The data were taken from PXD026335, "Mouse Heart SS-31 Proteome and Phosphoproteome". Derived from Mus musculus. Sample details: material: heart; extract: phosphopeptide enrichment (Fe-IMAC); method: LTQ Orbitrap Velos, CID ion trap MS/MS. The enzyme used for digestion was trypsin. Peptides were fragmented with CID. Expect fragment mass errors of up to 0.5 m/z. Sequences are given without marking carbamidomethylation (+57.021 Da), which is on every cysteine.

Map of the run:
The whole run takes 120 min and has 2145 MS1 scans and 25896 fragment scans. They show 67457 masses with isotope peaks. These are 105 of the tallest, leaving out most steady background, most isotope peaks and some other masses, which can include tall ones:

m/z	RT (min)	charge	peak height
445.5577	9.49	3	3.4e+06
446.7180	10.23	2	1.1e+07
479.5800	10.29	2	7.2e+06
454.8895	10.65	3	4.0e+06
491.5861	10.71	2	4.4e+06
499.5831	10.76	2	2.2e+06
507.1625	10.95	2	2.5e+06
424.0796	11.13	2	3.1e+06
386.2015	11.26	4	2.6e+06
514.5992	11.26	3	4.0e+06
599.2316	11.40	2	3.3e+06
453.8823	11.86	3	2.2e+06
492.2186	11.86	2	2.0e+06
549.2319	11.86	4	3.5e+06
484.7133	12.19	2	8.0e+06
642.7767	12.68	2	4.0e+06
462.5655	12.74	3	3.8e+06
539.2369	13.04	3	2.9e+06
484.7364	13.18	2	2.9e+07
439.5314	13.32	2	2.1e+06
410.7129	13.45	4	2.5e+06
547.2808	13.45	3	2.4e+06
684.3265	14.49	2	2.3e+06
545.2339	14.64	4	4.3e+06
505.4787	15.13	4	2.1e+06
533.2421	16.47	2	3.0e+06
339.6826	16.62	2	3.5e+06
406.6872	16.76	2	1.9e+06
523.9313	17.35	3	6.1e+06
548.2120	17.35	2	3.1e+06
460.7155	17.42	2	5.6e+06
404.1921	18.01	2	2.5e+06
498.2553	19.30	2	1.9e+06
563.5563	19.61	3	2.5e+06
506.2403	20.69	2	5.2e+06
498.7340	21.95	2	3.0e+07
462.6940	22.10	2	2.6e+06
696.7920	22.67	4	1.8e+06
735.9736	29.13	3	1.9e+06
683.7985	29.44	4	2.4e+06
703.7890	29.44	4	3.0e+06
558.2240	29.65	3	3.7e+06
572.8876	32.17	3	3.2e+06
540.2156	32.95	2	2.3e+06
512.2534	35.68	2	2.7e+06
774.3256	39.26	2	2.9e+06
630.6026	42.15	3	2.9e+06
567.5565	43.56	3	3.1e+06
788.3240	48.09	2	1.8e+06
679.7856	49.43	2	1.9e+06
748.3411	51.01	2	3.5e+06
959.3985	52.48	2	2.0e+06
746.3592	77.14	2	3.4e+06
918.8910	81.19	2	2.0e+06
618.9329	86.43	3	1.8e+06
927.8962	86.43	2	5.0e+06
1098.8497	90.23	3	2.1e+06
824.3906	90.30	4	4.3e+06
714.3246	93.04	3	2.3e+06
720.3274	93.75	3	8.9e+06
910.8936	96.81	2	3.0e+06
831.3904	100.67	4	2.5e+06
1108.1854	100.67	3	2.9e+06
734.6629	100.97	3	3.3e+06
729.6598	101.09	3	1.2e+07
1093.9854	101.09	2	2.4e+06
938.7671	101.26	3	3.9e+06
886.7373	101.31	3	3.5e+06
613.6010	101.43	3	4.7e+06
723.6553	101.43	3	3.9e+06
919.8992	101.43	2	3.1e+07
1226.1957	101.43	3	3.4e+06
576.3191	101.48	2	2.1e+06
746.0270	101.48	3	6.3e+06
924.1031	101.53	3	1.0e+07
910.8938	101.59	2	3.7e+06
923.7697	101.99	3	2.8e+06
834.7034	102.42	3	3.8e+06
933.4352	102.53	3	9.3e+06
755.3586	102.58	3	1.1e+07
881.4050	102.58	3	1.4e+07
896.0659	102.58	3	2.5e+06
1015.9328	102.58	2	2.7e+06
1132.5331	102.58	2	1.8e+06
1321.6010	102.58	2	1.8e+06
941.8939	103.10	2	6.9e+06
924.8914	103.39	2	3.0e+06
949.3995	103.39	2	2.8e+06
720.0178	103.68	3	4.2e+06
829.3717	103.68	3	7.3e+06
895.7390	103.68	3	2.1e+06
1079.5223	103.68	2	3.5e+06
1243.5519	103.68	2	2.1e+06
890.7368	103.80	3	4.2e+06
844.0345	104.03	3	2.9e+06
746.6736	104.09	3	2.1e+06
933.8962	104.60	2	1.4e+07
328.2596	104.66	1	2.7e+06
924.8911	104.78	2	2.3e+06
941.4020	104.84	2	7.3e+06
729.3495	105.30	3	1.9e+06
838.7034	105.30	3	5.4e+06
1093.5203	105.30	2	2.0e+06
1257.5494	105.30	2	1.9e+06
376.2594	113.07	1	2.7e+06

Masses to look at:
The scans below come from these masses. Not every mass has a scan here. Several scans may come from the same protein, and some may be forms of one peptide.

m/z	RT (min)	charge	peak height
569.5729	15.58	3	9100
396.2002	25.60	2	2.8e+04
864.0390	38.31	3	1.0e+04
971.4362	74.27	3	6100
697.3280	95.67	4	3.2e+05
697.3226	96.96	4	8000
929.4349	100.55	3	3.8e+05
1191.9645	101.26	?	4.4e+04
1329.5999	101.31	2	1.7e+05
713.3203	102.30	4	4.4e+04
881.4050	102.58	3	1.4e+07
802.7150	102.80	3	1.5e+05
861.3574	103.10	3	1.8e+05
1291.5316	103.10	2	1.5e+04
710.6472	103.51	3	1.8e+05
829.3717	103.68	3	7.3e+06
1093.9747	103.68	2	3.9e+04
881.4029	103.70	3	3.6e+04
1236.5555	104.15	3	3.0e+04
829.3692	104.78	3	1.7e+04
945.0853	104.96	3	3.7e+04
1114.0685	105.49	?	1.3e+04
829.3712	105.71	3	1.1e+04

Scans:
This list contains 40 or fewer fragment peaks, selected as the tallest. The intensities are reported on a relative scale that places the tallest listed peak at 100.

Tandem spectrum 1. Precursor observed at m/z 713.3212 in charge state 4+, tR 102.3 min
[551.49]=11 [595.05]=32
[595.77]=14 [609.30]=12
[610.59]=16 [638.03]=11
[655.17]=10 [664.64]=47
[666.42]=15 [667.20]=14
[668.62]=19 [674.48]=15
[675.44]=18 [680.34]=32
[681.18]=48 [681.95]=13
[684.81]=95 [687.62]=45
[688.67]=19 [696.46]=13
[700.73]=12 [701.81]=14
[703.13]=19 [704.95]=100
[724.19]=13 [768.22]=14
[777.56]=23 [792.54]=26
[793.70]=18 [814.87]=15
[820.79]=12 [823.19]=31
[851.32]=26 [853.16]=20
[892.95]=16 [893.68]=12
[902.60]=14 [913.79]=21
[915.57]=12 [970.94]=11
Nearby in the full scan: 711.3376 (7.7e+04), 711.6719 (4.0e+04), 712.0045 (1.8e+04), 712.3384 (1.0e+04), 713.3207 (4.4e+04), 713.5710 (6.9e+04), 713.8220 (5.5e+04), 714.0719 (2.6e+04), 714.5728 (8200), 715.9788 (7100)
Interpreted peaks: 664.64 is y(5) | 792.54 is y(6) +Q | 595.05 is b(10) 2+ | 668.62 is b(11) 2+ +F | 915.57 is b(15) 2+
Candidate: KRIEGGS[+79.9663]S[+79.9663]NVFSMFEQTQIQEFK
Confidence: long shot, 30%
Runners-up: KRIEGGSS[+79.9663]NVFS[+79.9663]MFEQTQIQEFK (long shot, 30%); KRIEGGS[+79.9663]SNVFS[+79.9663]MFEQTQIQEFK (long shot, 25%)

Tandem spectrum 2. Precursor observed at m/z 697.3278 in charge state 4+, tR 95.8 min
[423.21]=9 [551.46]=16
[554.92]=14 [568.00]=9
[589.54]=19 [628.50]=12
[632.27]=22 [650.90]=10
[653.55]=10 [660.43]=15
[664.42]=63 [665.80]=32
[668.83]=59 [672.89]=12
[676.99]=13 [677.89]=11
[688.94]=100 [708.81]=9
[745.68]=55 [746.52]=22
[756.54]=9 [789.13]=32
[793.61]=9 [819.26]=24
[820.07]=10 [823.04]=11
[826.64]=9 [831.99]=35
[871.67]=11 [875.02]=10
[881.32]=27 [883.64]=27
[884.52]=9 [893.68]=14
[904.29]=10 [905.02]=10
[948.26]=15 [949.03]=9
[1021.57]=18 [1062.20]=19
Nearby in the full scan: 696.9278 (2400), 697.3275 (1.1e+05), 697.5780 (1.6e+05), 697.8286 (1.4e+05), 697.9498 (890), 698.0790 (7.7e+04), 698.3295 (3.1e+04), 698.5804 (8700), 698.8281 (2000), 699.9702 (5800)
Interpreted peaks: 423.21 is y(3) +EFK | 551.46 is y(4) +Q | 664.42 is y(5) +I | 893.68 is y(7) +TQ | 1021.57 is y(8) +Q | 554.92 is b(10) 2+ | 628.50 is b(11) 2+ +F | 745.68 is b(13) 2+ +SM[+15.9949] | 819.26 is b(14) 2+ +F | 883.64 is b(15) 2+ +E | 589.54 is b(15) 3+ | 632.27 is b(16) 3+ +Q | 665.80 is b(17) 3+ +T | 1062.20 is b(18) 2+ +Q | 789.13 is b(20) 3+ +IQ | 831.99 is b(21) 3+ +E
Candidate: KRIEGGSS[+79.9663]NVFSM[+15.9949]FEQTQIQEFK
Confidence: toss-up, 50%
Runners-up: KRIEGGS[+79.9663]SNVFSM[+15.9949]FEQTQIQEFK (long shot, 35%); KRIEGGSSNVFS[+79.9663]M[+15.9949]FEQTQIQEFK (long shot, 10%)

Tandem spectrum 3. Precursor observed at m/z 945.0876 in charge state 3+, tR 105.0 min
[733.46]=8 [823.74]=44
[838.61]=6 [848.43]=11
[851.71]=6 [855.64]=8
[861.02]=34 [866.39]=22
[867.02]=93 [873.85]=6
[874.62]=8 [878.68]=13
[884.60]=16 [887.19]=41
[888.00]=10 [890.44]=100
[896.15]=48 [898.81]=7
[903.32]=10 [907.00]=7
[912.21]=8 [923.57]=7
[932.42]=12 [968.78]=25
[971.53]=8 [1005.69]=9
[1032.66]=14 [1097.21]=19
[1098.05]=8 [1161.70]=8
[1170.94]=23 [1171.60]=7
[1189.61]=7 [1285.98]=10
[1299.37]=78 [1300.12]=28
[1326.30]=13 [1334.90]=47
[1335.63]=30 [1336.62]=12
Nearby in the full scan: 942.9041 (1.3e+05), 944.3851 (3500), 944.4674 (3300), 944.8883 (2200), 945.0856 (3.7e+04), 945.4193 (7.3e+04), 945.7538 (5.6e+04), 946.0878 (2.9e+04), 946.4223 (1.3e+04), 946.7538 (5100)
Interpreted peaks: 932.42 is y(15) 2+ | 1005.69 is y(16) 2+ +F | 971.53 is b(9) | 1189.61 is b(11) +SM | 733.46 is b(13) 2+ +FE | 912.21 is b(16) 2+ +QTQ | 968.78 is b(17) 2+ +I | 1032.66 is b(18) 2+ +Q | 1097.21 is b(19) 2+ +E | 1170.94 is b(20) 2+ +F | 1299.37 is b(22) 2+ +KE | 1334.90 is b(23) 2+ +A | 1171.60 is b(11)-H2O | 1161.70 is b(20)-H2O 2+ | 1285.98 is b(23)-H3PO4 2+
Candidate: IEGGSS[+79.9663]NVFSMFEQTQIQEFKEAF
Confidence: long shot, 35%
Runners-up: IEGGS[+79.9663]SNVFSMFEQTQIQEFKEAF (long shot, 35%); IEGGSSNVFS[+79.9663]MFEQTQIQEFKEAF (long shot, 10%)

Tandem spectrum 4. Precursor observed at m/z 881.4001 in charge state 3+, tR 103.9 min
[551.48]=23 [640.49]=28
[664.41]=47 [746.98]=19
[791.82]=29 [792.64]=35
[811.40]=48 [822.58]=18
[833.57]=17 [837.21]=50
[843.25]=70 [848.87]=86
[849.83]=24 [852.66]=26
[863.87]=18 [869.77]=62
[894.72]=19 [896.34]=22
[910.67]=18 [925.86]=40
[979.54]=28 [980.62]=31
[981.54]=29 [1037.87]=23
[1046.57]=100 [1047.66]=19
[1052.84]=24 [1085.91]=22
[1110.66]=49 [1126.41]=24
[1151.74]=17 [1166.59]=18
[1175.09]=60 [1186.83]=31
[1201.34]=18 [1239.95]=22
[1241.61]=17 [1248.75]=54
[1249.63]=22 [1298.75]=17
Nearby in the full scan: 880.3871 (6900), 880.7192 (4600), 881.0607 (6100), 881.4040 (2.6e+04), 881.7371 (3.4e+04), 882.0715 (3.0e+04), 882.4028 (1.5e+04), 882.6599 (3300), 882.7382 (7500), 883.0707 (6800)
Interpreted peaks: 551.48 is y(4) | 664.41 is y(5) +I | 792.64 is y(6) +Q | 746.98 is b(13) 2+ | 811.40 is b(14) 2+ +E | 925.86 is b(16) 2+ +QT | 1046.57 is b(18) 2+ +QI | 1110.66 is b(19) 2+ +Q | 1175.09 is b(20) 2+ +E | 1248.75 is b(21) 2+ +F | 1037.87 is b(18)-H2O 2+ | 1126.41 is b(20)-H3PO4 2+ | 1239.95 is b(21)-H2O 2+ | 848.87 is precursor-H3PO4 3+
Candidate: RIEGGSSNVFS[+79.9663]MFEQTQIQEFK
Confidence: toss-up, 55%
Runners-up: RIEGGSS[+79.9663]NVFSMFEQTQIQEFK (long shot, 20%); RIEGGS[+79.9663]SNVFSMFEQTQIQEFK (long shot, 20%)

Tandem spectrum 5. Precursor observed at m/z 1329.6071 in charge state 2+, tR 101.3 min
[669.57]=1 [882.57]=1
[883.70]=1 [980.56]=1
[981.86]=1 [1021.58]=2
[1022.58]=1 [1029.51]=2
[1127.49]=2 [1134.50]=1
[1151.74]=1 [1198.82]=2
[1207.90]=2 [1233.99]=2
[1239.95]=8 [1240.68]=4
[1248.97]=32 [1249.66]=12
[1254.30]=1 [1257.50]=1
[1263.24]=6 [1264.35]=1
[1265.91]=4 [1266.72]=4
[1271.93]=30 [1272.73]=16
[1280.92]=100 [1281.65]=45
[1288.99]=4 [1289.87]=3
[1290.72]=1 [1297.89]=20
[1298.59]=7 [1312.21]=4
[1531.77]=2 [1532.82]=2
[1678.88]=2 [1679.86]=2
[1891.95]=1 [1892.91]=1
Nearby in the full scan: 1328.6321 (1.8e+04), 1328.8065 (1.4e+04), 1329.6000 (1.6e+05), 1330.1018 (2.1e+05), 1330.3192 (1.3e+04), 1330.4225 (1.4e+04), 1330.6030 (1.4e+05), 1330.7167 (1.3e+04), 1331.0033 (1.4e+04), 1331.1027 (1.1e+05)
Interpreted peaks: 1021.58 is y(8) | 1297.89 is y(10) +FE | 1531.77 is y(12) +SM[+15.9949] | 1127.49 is b(10) | 882.57 is b(9)-H3PO4 | 1029.51 is b(10)-H3PO4 | 1280.92 is precursor-H3PO4 2+ | 1022.58 is y(8) 13C | 1532.82 is y(12) 13C
Candidate: RIEGGS[+79.9663]SNVFSM[+15.9949]FEQTQIQEFK
Confidence: likely, 75%
Runners-up: RIEGGSS[+79.9663]NVFSM[+15.9949]FEQTQIQEFK (long shot, 15%)

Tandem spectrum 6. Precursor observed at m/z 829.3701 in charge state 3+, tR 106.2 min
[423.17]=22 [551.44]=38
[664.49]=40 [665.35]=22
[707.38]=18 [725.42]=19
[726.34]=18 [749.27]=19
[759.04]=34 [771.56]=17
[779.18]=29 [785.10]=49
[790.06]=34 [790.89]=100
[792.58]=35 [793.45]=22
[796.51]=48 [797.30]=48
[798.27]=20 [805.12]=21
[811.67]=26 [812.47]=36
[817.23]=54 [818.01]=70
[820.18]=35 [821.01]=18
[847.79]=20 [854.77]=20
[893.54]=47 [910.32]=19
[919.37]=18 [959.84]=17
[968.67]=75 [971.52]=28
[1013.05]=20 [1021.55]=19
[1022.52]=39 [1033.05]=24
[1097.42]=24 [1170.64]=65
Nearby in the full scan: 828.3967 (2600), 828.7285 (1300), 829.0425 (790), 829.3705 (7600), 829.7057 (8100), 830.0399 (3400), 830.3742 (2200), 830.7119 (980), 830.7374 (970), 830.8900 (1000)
Interpreted peaks: 423.17 is y(3) +EFK | 551.44 is y(4) +Q | 664.49 is y(5) +I | 792.58 is y(6) +Q | 893.54 is y(7) +T | 1021.55 is y(8) +Q | 847.79 is b(15) 2+ | 968.67 is b(17) 2+ +QI | 1097.42 is b(19) 2+ +QE | 1170.64 is b(20) 2+ +F | 1013.05 is y(16)-H2O 2+ | 665.35 is y(5) 13C | 793.45 is y(6) 13C
Candidate: IEGGSSNVFS[+79.9663]MFEQTQIQEFK
Confidence: long shot, 35%
Runners-up: IEGGS[+79.9663]SNVFSMFEQTQIQEFK (long shot, 35%); IEGGSS[+79.9663]NVFSMFEQTQIQEFK (long shot, 20%)

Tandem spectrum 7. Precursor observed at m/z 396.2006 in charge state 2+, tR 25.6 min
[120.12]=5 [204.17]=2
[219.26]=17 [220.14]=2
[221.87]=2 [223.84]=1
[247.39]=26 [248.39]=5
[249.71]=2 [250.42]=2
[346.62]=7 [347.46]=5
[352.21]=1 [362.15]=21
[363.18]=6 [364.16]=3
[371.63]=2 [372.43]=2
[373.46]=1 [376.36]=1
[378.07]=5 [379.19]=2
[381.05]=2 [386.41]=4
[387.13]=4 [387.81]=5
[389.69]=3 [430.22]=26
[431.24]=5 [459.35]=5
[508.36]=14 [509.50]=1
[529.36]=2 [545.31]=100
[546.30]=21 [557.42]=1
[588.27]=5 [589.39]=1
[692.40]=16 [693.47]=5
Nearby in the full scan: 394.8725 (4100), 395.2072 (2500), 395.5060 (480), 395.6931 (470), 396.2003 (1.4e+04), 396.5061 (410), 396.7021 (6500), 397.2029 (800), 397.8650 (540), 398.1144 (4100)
Interpreted peaks: 430.22 is y(4) | 545.31 is y(5) +D | 692.40 is y(6) +F | 247.39 is b(2) +VF | 362.15 is b(3) +D | 459.35 is b(4) +P | 588.27 is b(5) +E | 219.26 is a(2) | 120.12 is imm F | 363.18 is b(3) 13C | 546.30 is y(5) 13C | 589.39 is b(5) 13C | 693.47 is y(6) 13C
Candidate: VFDPEGK
Confidence: likely, 75%

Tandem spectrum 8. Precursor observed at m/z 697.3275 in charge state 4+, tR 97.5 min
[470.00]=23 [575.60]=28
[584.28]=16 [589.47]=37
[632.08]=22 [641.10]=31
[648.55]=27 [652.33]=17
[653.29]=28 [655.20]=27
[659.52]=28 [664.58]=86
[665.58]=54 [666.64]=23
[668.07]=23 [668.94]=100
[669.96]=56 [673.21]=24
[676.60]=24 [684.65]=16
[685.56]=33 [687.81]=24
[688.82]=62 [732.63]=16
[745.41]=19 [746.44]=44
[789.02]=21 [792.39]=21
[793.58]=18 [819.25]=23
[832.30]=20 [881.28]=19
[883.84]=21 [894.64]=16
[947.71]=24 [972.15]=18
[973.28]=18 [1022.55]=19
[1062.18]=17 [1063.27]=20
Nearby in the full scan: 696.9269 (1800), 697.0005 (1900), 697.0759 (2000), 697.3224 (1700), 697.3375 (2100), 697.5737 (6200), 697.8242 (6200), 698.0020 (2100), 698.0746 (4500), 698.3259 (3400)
Interpreted peaks: 664.58 is y(5) | 792.39 is y(6) +Q | 584.28 is b(5) | 745.41 is b(13) 2+ | 819.25 is b(14) 2+ +F | 883.84 is b(15) 2+ +E | 589.47 is b(15) 3+ | 947.71 is b(16) 2+ +Q | 1062.18 is b(18) 2+ +TQ | 746.44 is b(19) 3+ +I | 673.21 is precursor-H3PO4 4+
Candidate: KRIEGGSSNVFS[+79.9663]M[+15.9949]FEQTQIQEFK
Confidence: toss-up, 45%
Runners-up: KRIEGGSS[+79.9663]NVFSM[+15.9949]FEQTQIQEFK (long shot, 25%); KRIEGGS[+79.9663]SNVFSM[+15.9949]FEQTQIQEFK (long shot, 15%)

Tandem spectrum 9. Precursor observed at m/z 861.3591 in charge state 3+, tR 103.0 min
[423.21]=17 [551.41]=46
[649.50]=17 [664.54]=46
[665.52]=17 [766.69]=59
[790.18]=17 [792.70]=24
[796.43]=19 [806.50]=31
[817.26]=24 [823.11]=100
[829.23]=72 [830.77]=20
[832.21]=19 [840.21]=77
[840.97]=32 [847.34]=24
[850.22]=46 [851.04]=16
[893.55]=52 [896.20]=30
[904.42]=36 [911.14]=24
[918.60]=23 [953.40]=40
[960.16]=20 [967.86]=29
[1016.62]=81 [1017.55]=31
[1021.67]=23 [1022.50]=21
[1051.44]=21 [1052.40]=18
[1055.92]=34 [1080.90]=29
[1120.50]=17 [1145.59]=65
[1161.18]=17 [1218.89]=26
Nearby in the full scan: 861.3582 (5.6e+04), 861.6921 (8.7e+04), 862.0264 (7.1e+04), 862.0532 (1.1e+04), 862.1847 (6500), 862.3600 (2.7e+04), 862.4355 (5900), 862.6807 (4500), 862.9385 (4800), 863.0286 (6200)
Interpreted peaks: 423.21 is y(3) +EFK | 551.41 is y(4) +Q | 664.54 is y(5) +I | 893.55 is y(7) +TQ | 1021.67 is y(8) +Q | 649.50 is y(10) 2+ +FE | 766.69 is y(12) 2+ +SM[+15.9949] | 840.21 is y(13) 2+ +F | 904.42 is b(8) | 1051.44 is b(9) +F | 896.20 is b(15) 2+ | 960.16 is b(16) 2+ +Q | 1016.62 is b(17) 2+ +I | 1080.90 is b(18) 2+ +Q | 1218.89 is b(20) 2+ +EF | 806.50 is b(8)-H3PO4 | 953.40 is b(9)-H3PO4 | 1120.50 is b(10)-H2O | 796.43 is b(14)-H3PO4 2+ | 911.14 is b(16)-H3PO4 2+ | 967.86 is b(17)-H3PO4 2+ | 665.52 is y(5) 13C
Candidate: IEGGS[+79.9663]S[+79.9663]NVFSM[+15.9949]FEQTQIQEFK
Confidence: very likely, 90%

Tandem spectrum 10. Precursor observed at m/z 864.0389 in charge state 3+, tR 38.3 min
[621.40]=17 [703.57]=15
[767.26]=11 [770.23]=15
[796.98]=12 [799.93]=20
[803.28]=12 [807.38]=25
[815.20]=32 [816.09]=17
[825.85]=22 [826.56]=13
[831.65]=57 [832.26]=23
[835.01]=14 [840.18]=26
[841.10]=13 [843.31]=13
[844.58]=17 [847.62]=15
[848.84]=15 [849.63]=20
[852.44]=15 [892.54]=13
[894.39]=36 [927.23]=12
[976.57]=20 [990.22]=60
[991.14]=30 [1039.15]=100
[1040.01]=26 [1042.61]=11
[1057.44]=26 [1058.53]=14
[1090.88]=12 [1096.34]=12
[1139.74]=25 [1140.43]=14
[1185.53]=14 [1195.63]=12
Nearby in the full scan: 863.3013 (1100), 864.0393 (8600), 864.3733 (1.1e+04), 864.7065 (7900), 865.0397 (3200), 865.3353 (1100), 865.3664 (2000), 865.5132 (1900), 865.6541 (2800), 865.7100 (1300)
Interpreted peaks: 621.40 is y(5) | 807.38 is y(7) +SV | 894.39 is y(8) +S | 1057.44 is y(9) +Y | 1185.53 is y(10) +Q | 1039.15 is y(17) 2+ | 1096.34 is y(18) 2+ +N | 1139.74 is y(19) 2+ +S | 703.57 is b(12) 2+ | 767.26 is b(13) 2+ +Q | 848.84 is b(14) 2+ +Y | 892.54 is b(15) 2+ +S | 1042.61 is b(18) 2+ +SVN | 799.93 is b(14)-H3PO4 2+ | 976.57 is b(17)-H2O 2+ | 990.22 is y(16) 2+ or y(17)-H3PO4 2+ | 831.65 is precursor-H3PO4 3+ | 1058.53 is y(9) 13C
Candidate: ALQSNPS[+79.9663]ERENVQYSSVNGDCR
Confidence: very likely, 85%

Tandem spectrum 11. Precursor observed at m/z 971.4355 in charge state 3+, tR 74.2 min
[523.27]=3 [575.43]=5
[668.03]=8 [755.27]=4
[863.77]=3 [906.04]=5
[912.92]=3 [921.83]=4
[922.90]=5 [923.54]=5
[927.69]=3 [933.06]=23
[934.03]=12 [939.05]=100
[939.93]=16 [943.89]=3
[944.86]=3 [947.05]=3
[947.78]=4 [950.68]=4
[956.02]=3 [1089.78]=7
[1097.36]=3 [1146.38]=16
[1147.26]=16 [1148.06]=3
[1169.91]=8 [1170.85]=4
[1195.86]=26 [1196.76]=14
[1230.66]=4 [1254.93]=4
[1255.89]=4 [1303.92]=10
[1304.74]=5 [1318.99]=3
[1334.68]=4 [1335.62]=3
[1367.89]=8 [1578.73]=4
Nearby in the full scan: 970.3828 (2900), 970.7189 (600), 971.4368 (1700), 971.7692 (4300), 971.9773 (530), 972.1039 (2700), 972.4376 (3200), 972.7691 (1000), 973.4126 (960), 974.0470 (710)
Interpreted peaks: 523.27 is y(4) | 1578.73 is y(14) | 1169.91 is y(21) 2+ | 575.43 is b(5) | 1334.68 is b(12) | 922.90 is b(17) 2+ | 1089.78 is b(20) 2+ +EGF | 1146.38 is b(21) 2+ +I | 1195.86 is b(22) 2+ +V | 1303.92 is b(24) 2+ +SE | 1367.89 is b(25) 2+ +Q | 1097.36 is b(21)-H3PO4 2+ | 1254.93 is b(24)-H3PO4 2+ | 1318.99 is b(25)-H3PO4 2+ | 939.05 is precursor-H3PO4 3+ | 1335.62 is b(12) 13C
Candidate: RGS[+79.9663]GHPAYAEVEPVGEKEGFIVSEQC
Confidence: likely, 75%
Runners-up: RGSGHPAY[+79.9663]AEVEPVGEKEGFIVSEQC (long shot, 10%)

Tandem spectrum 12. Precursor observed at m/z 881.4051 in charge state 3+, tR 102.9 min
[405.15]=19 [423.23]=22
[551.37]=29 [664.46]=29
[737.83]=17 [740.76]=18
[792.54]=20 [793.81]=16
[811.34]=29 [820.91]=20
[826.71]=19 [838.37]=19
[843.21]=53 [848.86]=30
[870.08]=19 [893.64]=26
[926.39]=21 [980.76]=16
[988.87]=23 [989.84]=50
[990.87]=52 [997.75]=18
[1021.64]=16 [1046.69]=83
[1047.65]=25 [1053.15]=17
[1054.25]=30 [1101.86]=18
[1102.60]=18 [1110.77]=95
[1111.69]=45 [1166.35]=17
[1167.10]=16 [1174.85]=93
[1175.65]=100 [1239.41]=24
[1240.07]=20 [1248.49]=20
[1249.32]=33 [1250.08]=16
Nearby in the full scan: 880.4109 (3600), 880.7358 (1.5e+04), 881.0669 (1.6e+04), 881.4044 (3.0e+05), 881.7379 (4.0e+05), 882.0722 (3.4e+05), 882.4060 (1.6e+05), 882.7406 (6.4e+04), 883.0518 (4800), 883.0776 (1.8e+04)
Against scan 9, this peptide measures about 60.14 Da heavier. Recurring here: that scan's y(3), y(4), y(5), y(7) and y(8). Shifted by that mass, divided by the ion's charge: scan 9's b(15) 2+ to 926.39 (b(16) 2+ here), b(16) 2+ to 989.84 (b(17) 2+ here), b(17) 2+ to 1046.69 (b(18) 2+ here), b(18) 2+ to 1110.77 (b(19) 2+ here).
Interpreted peaks: 423.23 is y(3) +EFK | 551.37 is y(4) +Q | 664.46 is y(5) +I | 792.54 is y(6) +Q | 893.64 is y(7) +T | 1021.64 is y(8) +Q | 811.34 is b(14) 2+ | 926.39 is b(16) 2+ +QT | 989.84 is b(17) 2+ +Q | 1046.69 is b(18) 2+ +I | 1110.77 is b(19) 2+ +Q | 1174.85 is b(20) 2+ +E | 826.71 is b(15)-H3PO4 2+ | 997.75 is b(18)-H3PO4 2+ | 1166.35 is b(20)-H2O 2+ | 848.86 is precursor-H3PO4 3+
Candidate: RIEGGSSNVFS[+79.9663]MFEQTQIQEFK
Confidence: toss-up, 55%
Runners-up: RIEGGSS[+79.9663]NVFSMFEQTQIQEFK (long shot, 20%); RIEGGS[+79.9663]SNVFSMFEQTQIQEFK (long shot, 15%)

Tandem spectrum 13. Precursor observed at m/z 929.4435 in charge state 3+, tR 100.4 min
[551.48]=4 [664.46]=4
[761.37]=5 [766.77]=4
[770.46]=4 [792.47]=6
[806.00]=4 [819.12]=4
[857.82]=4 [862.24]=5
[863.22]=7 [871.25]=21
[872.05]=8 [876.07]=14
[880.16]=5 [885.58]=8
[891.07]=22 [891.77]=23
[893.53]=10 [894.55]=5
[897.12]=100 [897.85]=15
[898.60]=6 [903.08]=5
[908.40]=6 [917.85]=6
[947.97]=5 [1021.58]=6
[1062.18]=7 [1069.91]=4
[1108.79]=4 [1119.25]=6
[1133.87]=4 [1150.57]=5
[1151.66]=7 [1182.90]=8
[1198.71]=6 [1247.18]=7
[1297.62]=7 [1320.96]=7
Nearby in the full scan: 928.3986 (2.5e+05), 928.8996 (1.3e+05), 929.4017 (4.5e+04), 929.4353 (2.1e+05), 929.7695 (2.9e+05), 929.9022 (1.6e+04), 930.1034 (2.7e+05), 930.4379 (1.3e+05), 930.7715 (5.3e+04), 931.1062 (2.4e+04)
Interpreted peaks: 551.48 is y(4) | 664.46 is y(5) +I | 792.47 is y(6) +Q | 893.53 is y(7) +T | 1021.58 is y(8) +Q | 1150.57 is y(9) +E | 1297.62 is y(10) +F | 880.16 is y(13) 2+ +FS[+79.9663]M[+15.9949] | 819.12 is b(14) 2+ | 1062.18 is b(18) 2+ | 1247.18 is b(21) 2+ +IQE | 898.60 is b(16)-H3PO4 2+ | 1133.87 is b(20)-H3PO4 2+ | 871.25 is y(13)-H2O 2+ or y(13)-NH3 2+ | 897.12 is precursor-H3PO4 3+ | 894.55 is y(7) 13C
Candidate: KRIEGGSSNVFS[+79.9663]M[+15.9949]FEQTQIQEFK
Confidence: long shot, 30%
Runners-up: KRIEGGS[+79.9663]SNVFSM[+15.9949]FEQTQIQEFK (long shot, 30%); KRIEGGSS[+79.9663]NVFSM[+15.9949]FEQTQIQEFK (long shot, 30%)

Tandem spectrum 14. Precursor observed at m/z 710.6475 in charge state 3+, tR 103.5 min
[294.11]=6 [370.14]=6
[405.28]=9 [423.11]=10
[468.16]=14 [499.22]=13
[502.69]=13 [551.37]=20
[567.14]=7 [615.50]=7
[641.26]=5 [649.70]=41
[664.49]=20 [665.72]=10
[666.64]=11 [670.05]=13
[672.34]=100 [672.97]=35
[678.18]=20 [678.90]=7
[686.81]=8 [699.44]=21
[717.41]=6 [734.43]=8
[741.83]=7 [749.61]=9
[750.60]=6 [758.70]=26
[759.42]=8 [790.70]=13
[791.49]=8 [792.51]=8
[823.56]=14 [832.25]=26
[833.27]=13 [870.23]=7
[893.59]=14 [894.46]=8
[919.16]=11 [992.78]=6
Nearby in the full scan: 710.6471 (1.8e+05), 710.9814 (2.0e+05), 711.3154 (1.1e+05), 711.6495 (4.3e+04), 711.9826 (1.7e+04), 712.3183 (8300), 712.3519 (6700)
Compared with scan 9, this peptide measures about 452.13 Da lighter. The peaks in common include scan 9's y(3), y(4), y(5), y(7) and y(10) 2+. Shifted by that mass, divided by the ion's charge: that scan's b(15) 2+ to 670.05 (b(11) 2+ here), b(17) 2+ to 790.70 (b(13) 2+ here), b(20) 2+ to 992.78 (b(16) 2+ here).
Interpreted peaks: 294.11 is y(2) +FK | 423.11 is y(3) +E | 551.37 is y(4) +Q | 664.49 is y(5) +I | 792.51 is y(6) +Q | 893.59 is y(7) +T | 649.70 is y(10) 2+ +FEQ | 758.70 is y(12) 2+ +SM | 832.25 is y(13) 2+ +F | 468.16 is b(4) | 615.50 is b(5) +F | 670.05 is b(11) 2+ | 790.70 is b(13) 2+ +QI | 919.16 is b(15) 2+ +QE | 992.78 is b(16) 2+ +F | 405.28 is y(3)-H2O | 749.61 is y(12)-H2O 2+ | 370.14 is b(4)-H3PO4 | 870.23 is b(15)-H3PO4 2+ | 678.18 is precursor-H3PO4 3+ | 894.46 is y(7) 13C
Candidate: SS[+79.9663]NVFSMFEQTQIQEFK
Confidence: likely, 75%
Runners-up: S[+79.9663]SNVFSMFEQTQIQEFK (long shot, 25%)

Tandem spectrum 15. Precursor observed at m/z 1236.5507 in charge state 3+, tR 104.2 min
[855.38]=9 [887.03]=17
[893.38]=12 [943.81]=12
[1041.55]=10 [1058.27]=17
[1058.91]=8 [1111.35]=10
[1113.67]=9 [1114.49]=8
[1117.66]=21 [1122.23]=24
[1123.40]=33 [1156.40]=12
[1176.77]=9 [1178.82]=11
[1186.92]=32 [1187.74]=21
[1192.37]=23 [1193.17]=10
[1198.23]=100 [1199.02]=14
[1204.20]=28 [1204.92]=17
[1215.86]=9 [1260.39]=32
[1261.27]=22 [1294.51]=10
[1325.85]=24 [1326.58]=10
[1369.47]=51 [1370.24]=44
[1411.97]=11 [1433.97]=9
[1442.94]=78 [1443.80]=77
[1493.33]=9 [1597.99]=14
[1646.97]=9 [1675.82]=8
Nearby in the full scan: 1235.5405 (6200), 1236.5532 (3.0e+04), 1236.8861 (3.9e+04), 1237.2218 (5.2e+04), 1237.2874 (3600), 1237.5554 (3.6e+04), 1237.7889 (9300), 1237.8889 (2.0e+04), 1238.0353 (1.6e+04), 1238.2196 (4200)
Interpreted peaks: 893.38 is y(7) | 1111.35 is y(9) +AF | 887.03 is y(14) 2+ | 943.81 is y(15) 2+ +I | 1122.23 is y(18) 2+ +QTQ | 1186.92 is y(19) 2+ +E | 1260.39 is y(20) 2+ +F | 1369.47 is y(22) 2+ +SM | 1442.94 is y(23) 2+ +F | 1123.40 is y(29)-H3PO4 3+ | 1058.27 is y(17) 2+ or b(10) | 1325.85 is y(21) 2+ or b(23)-H2O 2+ | 1204.20 is precursor-H3PO4 3+
Candidate: IEGGSS[+79.9663]NVFSMFEQTQIQEFKEAFTIM[+15.9949]DQNR
Confidence: toss-up, 45%
Runners-up: IEGGS[+79.9663]SNVFSMFEQTQIQEFKEAFTIM[+15.9949]DQNR (toss-up, 40%)

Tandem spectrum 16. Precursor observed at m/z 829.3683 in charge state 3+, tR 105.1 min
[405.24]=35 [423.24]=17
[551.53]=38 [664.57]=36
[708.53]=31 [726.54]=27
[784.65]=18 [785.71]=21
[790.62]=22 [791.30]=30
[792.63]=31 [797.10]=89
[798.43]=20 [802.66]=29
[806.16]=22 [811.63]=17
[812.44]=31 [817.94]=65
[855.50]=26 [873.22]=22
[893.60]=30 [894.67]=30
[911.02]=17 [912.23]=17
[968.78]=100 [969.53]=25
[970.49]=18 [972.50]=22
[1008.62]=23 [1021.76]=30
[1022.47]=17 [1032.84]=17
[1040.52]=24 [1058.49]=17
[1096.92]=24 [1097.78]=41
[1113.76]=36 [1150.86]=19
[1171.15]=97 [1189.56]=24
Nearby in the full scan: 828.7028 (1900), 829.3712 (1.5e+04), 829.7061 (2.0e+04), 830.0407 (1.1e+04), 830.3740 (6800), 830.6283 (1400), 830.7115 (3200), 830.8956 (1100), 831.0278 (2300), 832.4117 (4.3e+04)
Interpreted peaks: 423.24 is y(3) +EFK | 551.53 is y(4) +Q | 664.57 is y(5) +I | 792.63 is y(6) +Q | 893.60 is y(7) +T | 1021.76 is y(8) +Q | 1150.86 is y(9) +E | 1058.49 is b(10) | 1189.56 is b(11) +M | 912.23 is b(16) 2+ | 968.78 is b(17) 2+ +I | 1032.84 is b(18) 2+ +Q | 726.54 is b(8)-H3PO4 | 1040.52 is b(10)-H2O | 797.10 is precursor-H3PO4 3+
Candidate: IEGGSS[+79.9663]NVFSMFEQTQIQEFK
Confidence: toss-up, 50%
Runners-up: IEGGS[+79.9663]SNVFSMFEQTQIQEFK (toss-up, 45%)

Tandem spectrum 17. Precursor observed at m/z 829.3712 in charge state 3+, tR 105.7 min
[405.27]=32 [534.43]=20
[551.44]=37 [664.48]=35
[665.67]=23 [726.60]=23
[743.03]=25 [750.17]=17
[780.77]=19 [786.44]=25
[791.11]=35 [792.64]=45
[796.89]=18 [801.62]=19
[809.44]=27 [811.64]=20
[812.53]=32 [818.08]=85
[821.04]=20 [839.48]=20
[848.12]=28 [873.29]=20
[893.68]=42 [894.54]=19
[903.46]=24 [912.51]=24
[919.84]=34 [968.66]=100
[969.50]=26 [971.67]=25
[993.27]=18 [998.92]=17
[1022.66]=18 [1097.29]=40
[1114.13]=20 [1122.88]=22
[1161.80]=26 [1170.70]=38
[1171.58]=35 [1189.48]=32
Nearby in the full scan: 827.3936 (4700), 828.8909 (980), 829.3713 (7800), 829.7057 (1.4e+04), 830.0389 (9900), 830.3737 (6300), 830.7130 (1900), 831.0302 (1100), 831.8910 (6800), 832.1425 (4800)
Interpreted peaks: 551.44 is y(4) | 664.48 is y(5) +I | 792.64 is y(6) +Q | 893.68 is y(7) +T | 1122.88 is y(19) 2+ | 971.67 is b(9) | 1189.48 is b(11) +SM | 848.12 is b(15) 2+ | 968.66 is b(17) 2+ +QI | 1097.29 is b(19) 2+ +QE | 1170.70 is b(20) 2+ +F | 534.43 is y(4)-NH3 | 726.60 is b(8)-H3PO4 | 919.84 is b(17)-H3PO4 2+ | 1161.80 is b(20)-H2O 2+ | 796.89 is precursor-H3PO4 3+ | 894.54 is y(7) 13C
Candidate: IEGGSS[+79.9663]NVFSMFEQTQIQEFK
Confidence: toss-up, 45%
Runners-up: IEGGS[+79.9663]SNVFSMFEQTQIQEFK (toss-up, 40%)

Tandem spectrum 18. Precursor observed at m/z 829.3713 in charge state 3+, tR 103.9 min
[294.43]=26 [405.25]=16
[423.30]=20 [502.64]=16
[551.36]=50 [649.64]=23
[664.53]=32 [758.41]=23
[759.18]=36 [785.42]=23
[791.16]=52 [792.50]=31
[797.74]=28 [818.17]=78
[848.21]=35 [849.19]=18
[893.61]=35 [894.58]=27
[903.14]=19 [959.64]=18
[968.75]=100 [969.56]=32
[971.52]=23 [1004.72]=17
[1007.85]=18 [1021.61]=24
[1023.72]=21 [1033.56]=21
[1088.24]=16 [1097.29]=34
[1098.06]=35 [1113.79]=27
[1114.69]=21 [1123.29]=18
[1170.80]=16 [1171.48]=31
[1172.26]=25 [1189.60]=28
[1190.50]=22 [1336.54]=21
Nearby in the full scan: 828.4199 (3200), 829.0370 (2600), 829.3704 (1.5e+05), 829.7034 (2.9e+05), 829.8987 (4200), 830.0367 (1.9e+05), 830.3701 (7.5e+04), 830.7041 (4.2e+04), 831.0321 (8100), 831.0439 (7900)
Against scan 9, the neutral mass is about 95.96 Da lighter. Shared peaks include that scan's y(3), y(4), y(5), y(7), y(8) and y(10) 2+. Moved by the same mass, divided by the ion's charge: scan 9's b(15) 2+ to 848.21, b(17) 2+ to 968.75, b(20) 2+ to 1170.80.
Interpreted peaks: 294.43 is y(2) +FK | 423.30 is y(3) +E | 551.36 is y(4) +Q | 664.53 is y(5) +I | 792.50 is y(6) +Q | 893.61 is y(7) +T | 1021.61 is y(8) +Q | 649.64 is y(10) 2+ +FE | 758.41 is y(12) 2+ +SM | 971.52 is b(9) | 1189.60 is b(11) +SM | 1336.54 is b(12) +F | 797.74 is b(14) 2+ +EQ | 848.21 is b(15) 2+ +T | 968.75 is b(17) 2+ +QI | 1097.29 is b(19) 2+ +QE | 1170.80 is b(20) 2+ +F | 405.25 is y(3)-H2O | 1004.72 is y(8)-NH3 | 1113.79 is y(19)-H2O 2+ | 903.14 is b(16)-H2O 2+ | 959.64 is b(17)-H2O 2+ | 1023.72 is b(18)-H2O 2+ | 1088.24 is b(19)-H2O 2+ | 1190.50 is b(11) 13C
Candidate: IEGGSS[+79.9663]NVFSMFEQTQIQEFK
Confidence: toss-up, 50%
Runners-up: IEGGS[+79.9663]SNVFSMFEQTQIQEFK (toss-up, 45%)

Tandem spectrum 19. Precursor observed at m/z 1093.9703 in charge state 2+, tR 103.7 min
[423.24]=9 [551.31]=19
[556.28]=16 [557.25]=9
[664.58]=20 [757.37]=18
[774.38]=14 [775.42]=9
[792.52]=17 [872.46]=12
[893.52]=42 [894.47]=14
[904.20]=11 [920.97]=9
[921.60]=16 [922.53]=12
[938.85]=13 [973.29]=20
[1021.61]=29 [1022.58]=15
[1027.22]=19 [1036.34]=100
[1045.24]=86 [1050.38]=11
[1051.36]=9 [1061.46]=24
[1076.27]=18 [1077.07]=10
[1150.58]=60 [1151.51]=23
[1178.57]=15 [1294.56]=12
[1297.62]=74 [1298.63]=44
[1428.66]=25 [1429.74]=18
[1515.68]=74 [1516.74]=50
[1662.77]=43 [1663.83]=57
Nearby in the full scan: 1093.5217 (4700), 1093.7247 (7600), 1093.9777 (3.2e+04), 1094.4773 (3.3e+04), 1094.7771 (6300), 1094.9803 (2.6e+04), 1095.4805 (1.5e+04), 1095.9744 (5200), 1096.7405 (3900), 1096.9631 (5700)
Relative to scan 9, this peptide measures about 395.13 Da lighter. Recurring here: scan 9's y(3), y(4), y(7) and y(8).
Interpreted peaks: 423.24 is y(3) +EFK | 551.31 is y(4) +Q | 792.52 is y(6) +QI | 893.52 is y(7) +T | 1021.61 is y(8) +Q | 1150.58 is y(9) +E | 1297.62 is y(10) +F | 1428.66 is y(11) +M | 1515.68 is y(12) +S | 1662.77 is y(13) +F | 1294.56 is b(11) | 774.38 is y(6)-H2O | 872.46 is b(8)-H2O or y(14)-H2O 2+ | 1045.24 is precursor-H3PO4 2+ | 894.47 is y(7) 13C | 1022.58 is y(8) 13C | 1151.51 is y(9) 13C | 1298.63 is y(10) 13C | 1429.74 is y(11) 13C | 1516.74 is y(12) 13C
Candidate: GSS[+79.9663]NVFSMFEQTQIQEFK
Confidence: toss-up, 60%
Runners-up: GS[+79.9663]SNVFSMFEQTQIQEFK (long shot, 35%)

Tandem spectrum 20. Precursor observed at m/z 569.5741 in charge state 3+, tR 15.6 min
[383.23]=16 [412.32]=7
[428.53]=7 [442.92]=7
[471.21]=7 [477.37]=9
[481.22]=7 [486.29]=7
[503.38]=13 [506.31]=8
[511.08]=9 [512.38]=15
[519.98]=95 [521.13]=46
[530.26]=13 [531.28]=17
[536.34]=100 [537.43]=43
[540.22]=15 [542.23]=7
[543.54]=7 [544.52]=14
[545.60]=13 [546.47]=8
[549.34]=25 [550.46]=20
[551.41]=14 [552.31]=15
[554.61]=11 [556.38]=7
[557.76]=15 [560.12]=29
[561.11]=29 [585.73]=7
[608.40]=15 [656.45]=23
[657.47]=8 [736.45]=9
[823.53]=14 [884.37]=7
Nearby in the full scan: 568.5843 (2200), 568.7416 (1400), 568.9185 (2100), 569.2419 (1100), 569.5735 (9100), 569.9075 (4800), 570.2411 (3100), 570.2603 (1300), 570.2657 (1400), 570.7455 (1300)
Interpreted peaks: 608.40 is y(6) | 736.45 is y(7) +Q | 823.53 is y(8) +S | 412.32 is y(8) 2+ | 884.37 is b(7) | 442.92 is b(7) 2+ | 486.29 is b(8) 2+ +S | 585.73 is b(10) 2+ +QA | 477.37 is b(8)-H2O 2+
Candidate: ARSS[+79.9663]ECLSQASESSK
Confidence: toss-up, 45%
Runners-up: ARS[+79.9663]SECLSQASESSK (toss-up, 40%)

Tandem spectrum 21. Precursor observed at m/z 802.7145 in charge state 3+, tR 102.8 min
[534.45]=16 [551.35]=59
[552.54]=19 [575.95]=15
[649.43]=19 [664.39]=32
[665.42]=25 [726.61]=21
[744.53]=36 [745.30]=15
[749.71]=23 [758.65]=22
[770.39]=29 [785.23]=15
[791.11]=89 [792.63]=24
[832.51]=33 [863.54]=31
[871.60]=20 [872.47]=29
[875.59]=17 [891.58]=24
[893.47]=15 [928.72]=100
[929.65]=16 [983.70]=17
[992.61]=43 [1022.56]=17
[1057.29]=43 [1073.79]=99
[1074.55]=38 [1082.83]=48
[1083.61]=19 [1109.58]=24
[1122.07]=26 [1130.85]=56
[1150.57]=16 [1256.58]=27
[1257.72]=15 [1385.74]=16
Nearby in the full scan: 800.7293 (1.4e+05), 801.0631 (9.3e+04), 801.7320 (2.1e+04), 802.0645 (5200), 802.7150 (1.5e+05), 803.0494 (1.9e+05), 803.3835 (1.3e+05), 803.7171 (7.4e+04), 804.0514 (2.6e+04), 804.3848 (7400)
Compared with scan 9, the neutral mass is about 175.93 Da lighter. Recurring here: that scan's y(4), y(5), y(7) and y(10) 2+. Shifted by that mass, divided by the ion's charge: that scan's b(17) 2+ to 928.72, b(18) 2+ to 992.61, b(20) 2+ to 1130.85.
Interpreted peaks: 551.35 is y(4) | 664.39 is y(5) +I | 792.63 is y(6) +Q | 893.47 is y(7) +T | 1150.57 is y(9) +EQ | 575.95 is y(9) 2+ | 649.43 is y(10) 2+ +F | 758.65 is y(12) 2+ +SM | 1082.83 is y(19) 2+ | 744.53 is b(8) | 891.58 is b(9) +F | 1109.58 is b(11) +SM | 1256.58 is b(12) +F | 1385.74 is b(13) +E | 928.72 is b(17) 2+ | 992.61 is b(18) 2+ +Q | 1057.29 is b(19) 2+ +E | 1130.85 is b(20) 2+ +F | 875.59 is y(7)-H2O | 983.70 is b(18)-H2O 2+ | 552.54 is y(4) 13C | 1257.72 is b(12) 13C
Candidate: IEGGSSNVFSMFEQTQIQEFK
Confidence: near certain, 99%

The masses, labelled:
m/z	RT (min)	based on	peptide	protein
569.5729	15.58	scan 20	ARSS[+79.9663]ECLSQASESSK (site uncertain)	Shroom4
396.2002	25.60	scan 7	VFDPEGK (uncertain)	Myl2, if the peptide is right
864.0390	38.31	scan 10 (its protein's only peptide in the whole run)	ALQSNPS[+79.9663]ERENVQYSSVNGDCR	Pvr (rests on one peptide)
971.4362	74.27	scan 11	RGS[+79.9663]GHPAYAEVEPVGEKEGFIVSEQC (site uncertain)	Plxdc2
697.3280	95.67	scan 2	KRIEGGSS[+79.9663]NVFSM[+15.9949]FEQTQIQEFK (site uncertain)	Myl2
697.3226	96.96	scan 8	KRIEGGSSNVFS[+79.9663]M[+15.9949]FEQTQIQEFK (site uncertain)	Myl2
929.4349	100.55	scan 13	KRIEGGSSNVFS[+79.9663]M[+15.9949]FEQTQIQEFK (site uncertain)	Myl2
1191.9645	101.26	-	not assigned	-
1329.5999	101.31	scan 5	RIEGGS[+79.9663]SNVFSM[+15.9949]FEQTQIQEFK (site uncertain)	Myl2
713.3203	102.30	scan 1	KRIEGGS[+79.9663]S[+79.9663]NVFSMFEQTQIQEFK (site uncertain)	Myl2
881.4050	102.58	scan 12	RIEGGSSNVFS[+79.9663]MFEQTQIQEFK (site uncertain)	Myl2
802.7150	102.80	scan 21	IEGGSSNVFSMFEQTQIQEFK	Myl2
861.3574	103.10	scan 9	IEGGS[+79.9663]S[+79.9663]NVFSM[+15.9949]FEQTQIQEFK	Myl2
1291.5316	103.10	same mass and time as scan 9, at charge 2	IEGGS[+79.9663]S[+79.9663]NVFSM[+15.9949]FEQTQIQEFK	Myl2
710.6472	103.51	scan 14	SS[+79.9663]NVFSMFEQTQIQEFK (site uncertain)	Myl2
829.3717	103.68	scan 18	IEGGSS[+79.9663]NVFSMFEQTQIQEFK (site uncertain)	Myl2
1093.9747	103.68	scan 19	GSS[+79.9663]NVFSMFEQTQIQEFK (site uncertain)	Myl2
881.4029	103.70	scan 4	RIEGGSSNVFS[+79.9663]MFEQTQIQEFK (site uncertain)	Myl2
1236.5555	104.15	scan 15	IEGGSS[+79.9663]NVFSMFEQTQIQEFKEAFTIM[+15.9949]DQNR (site uncertain)	Myl2
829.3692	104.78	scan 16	IEGGSS[+79.9663]NVFSMFEQTQIQEFK (site uncertain)	Myl2
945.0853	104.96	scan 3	IEGGSS[+79.9663]NVFSMFEQTQIQEFKEAF (only a guess)	Myl2, if the peptide is right
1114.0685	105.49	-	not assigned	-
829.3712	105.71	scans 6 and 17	IEGGSS[+79.9663]NVFSMFEQTQIQEFK (site uncertain)	Myl2

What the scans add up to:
- Scans 1, 2, 4, 5, 6, 8, 9, 12, 13, 14, 15, 16, 17, 18, 19 and 21: 6 peptides of Myosin regulatory light chain 2, ventricular/cardiac muscle isoform (Myl2, P51667). These scans cover residues 8-40 of its 166 residues. Scans 3 and 7 may belong here too.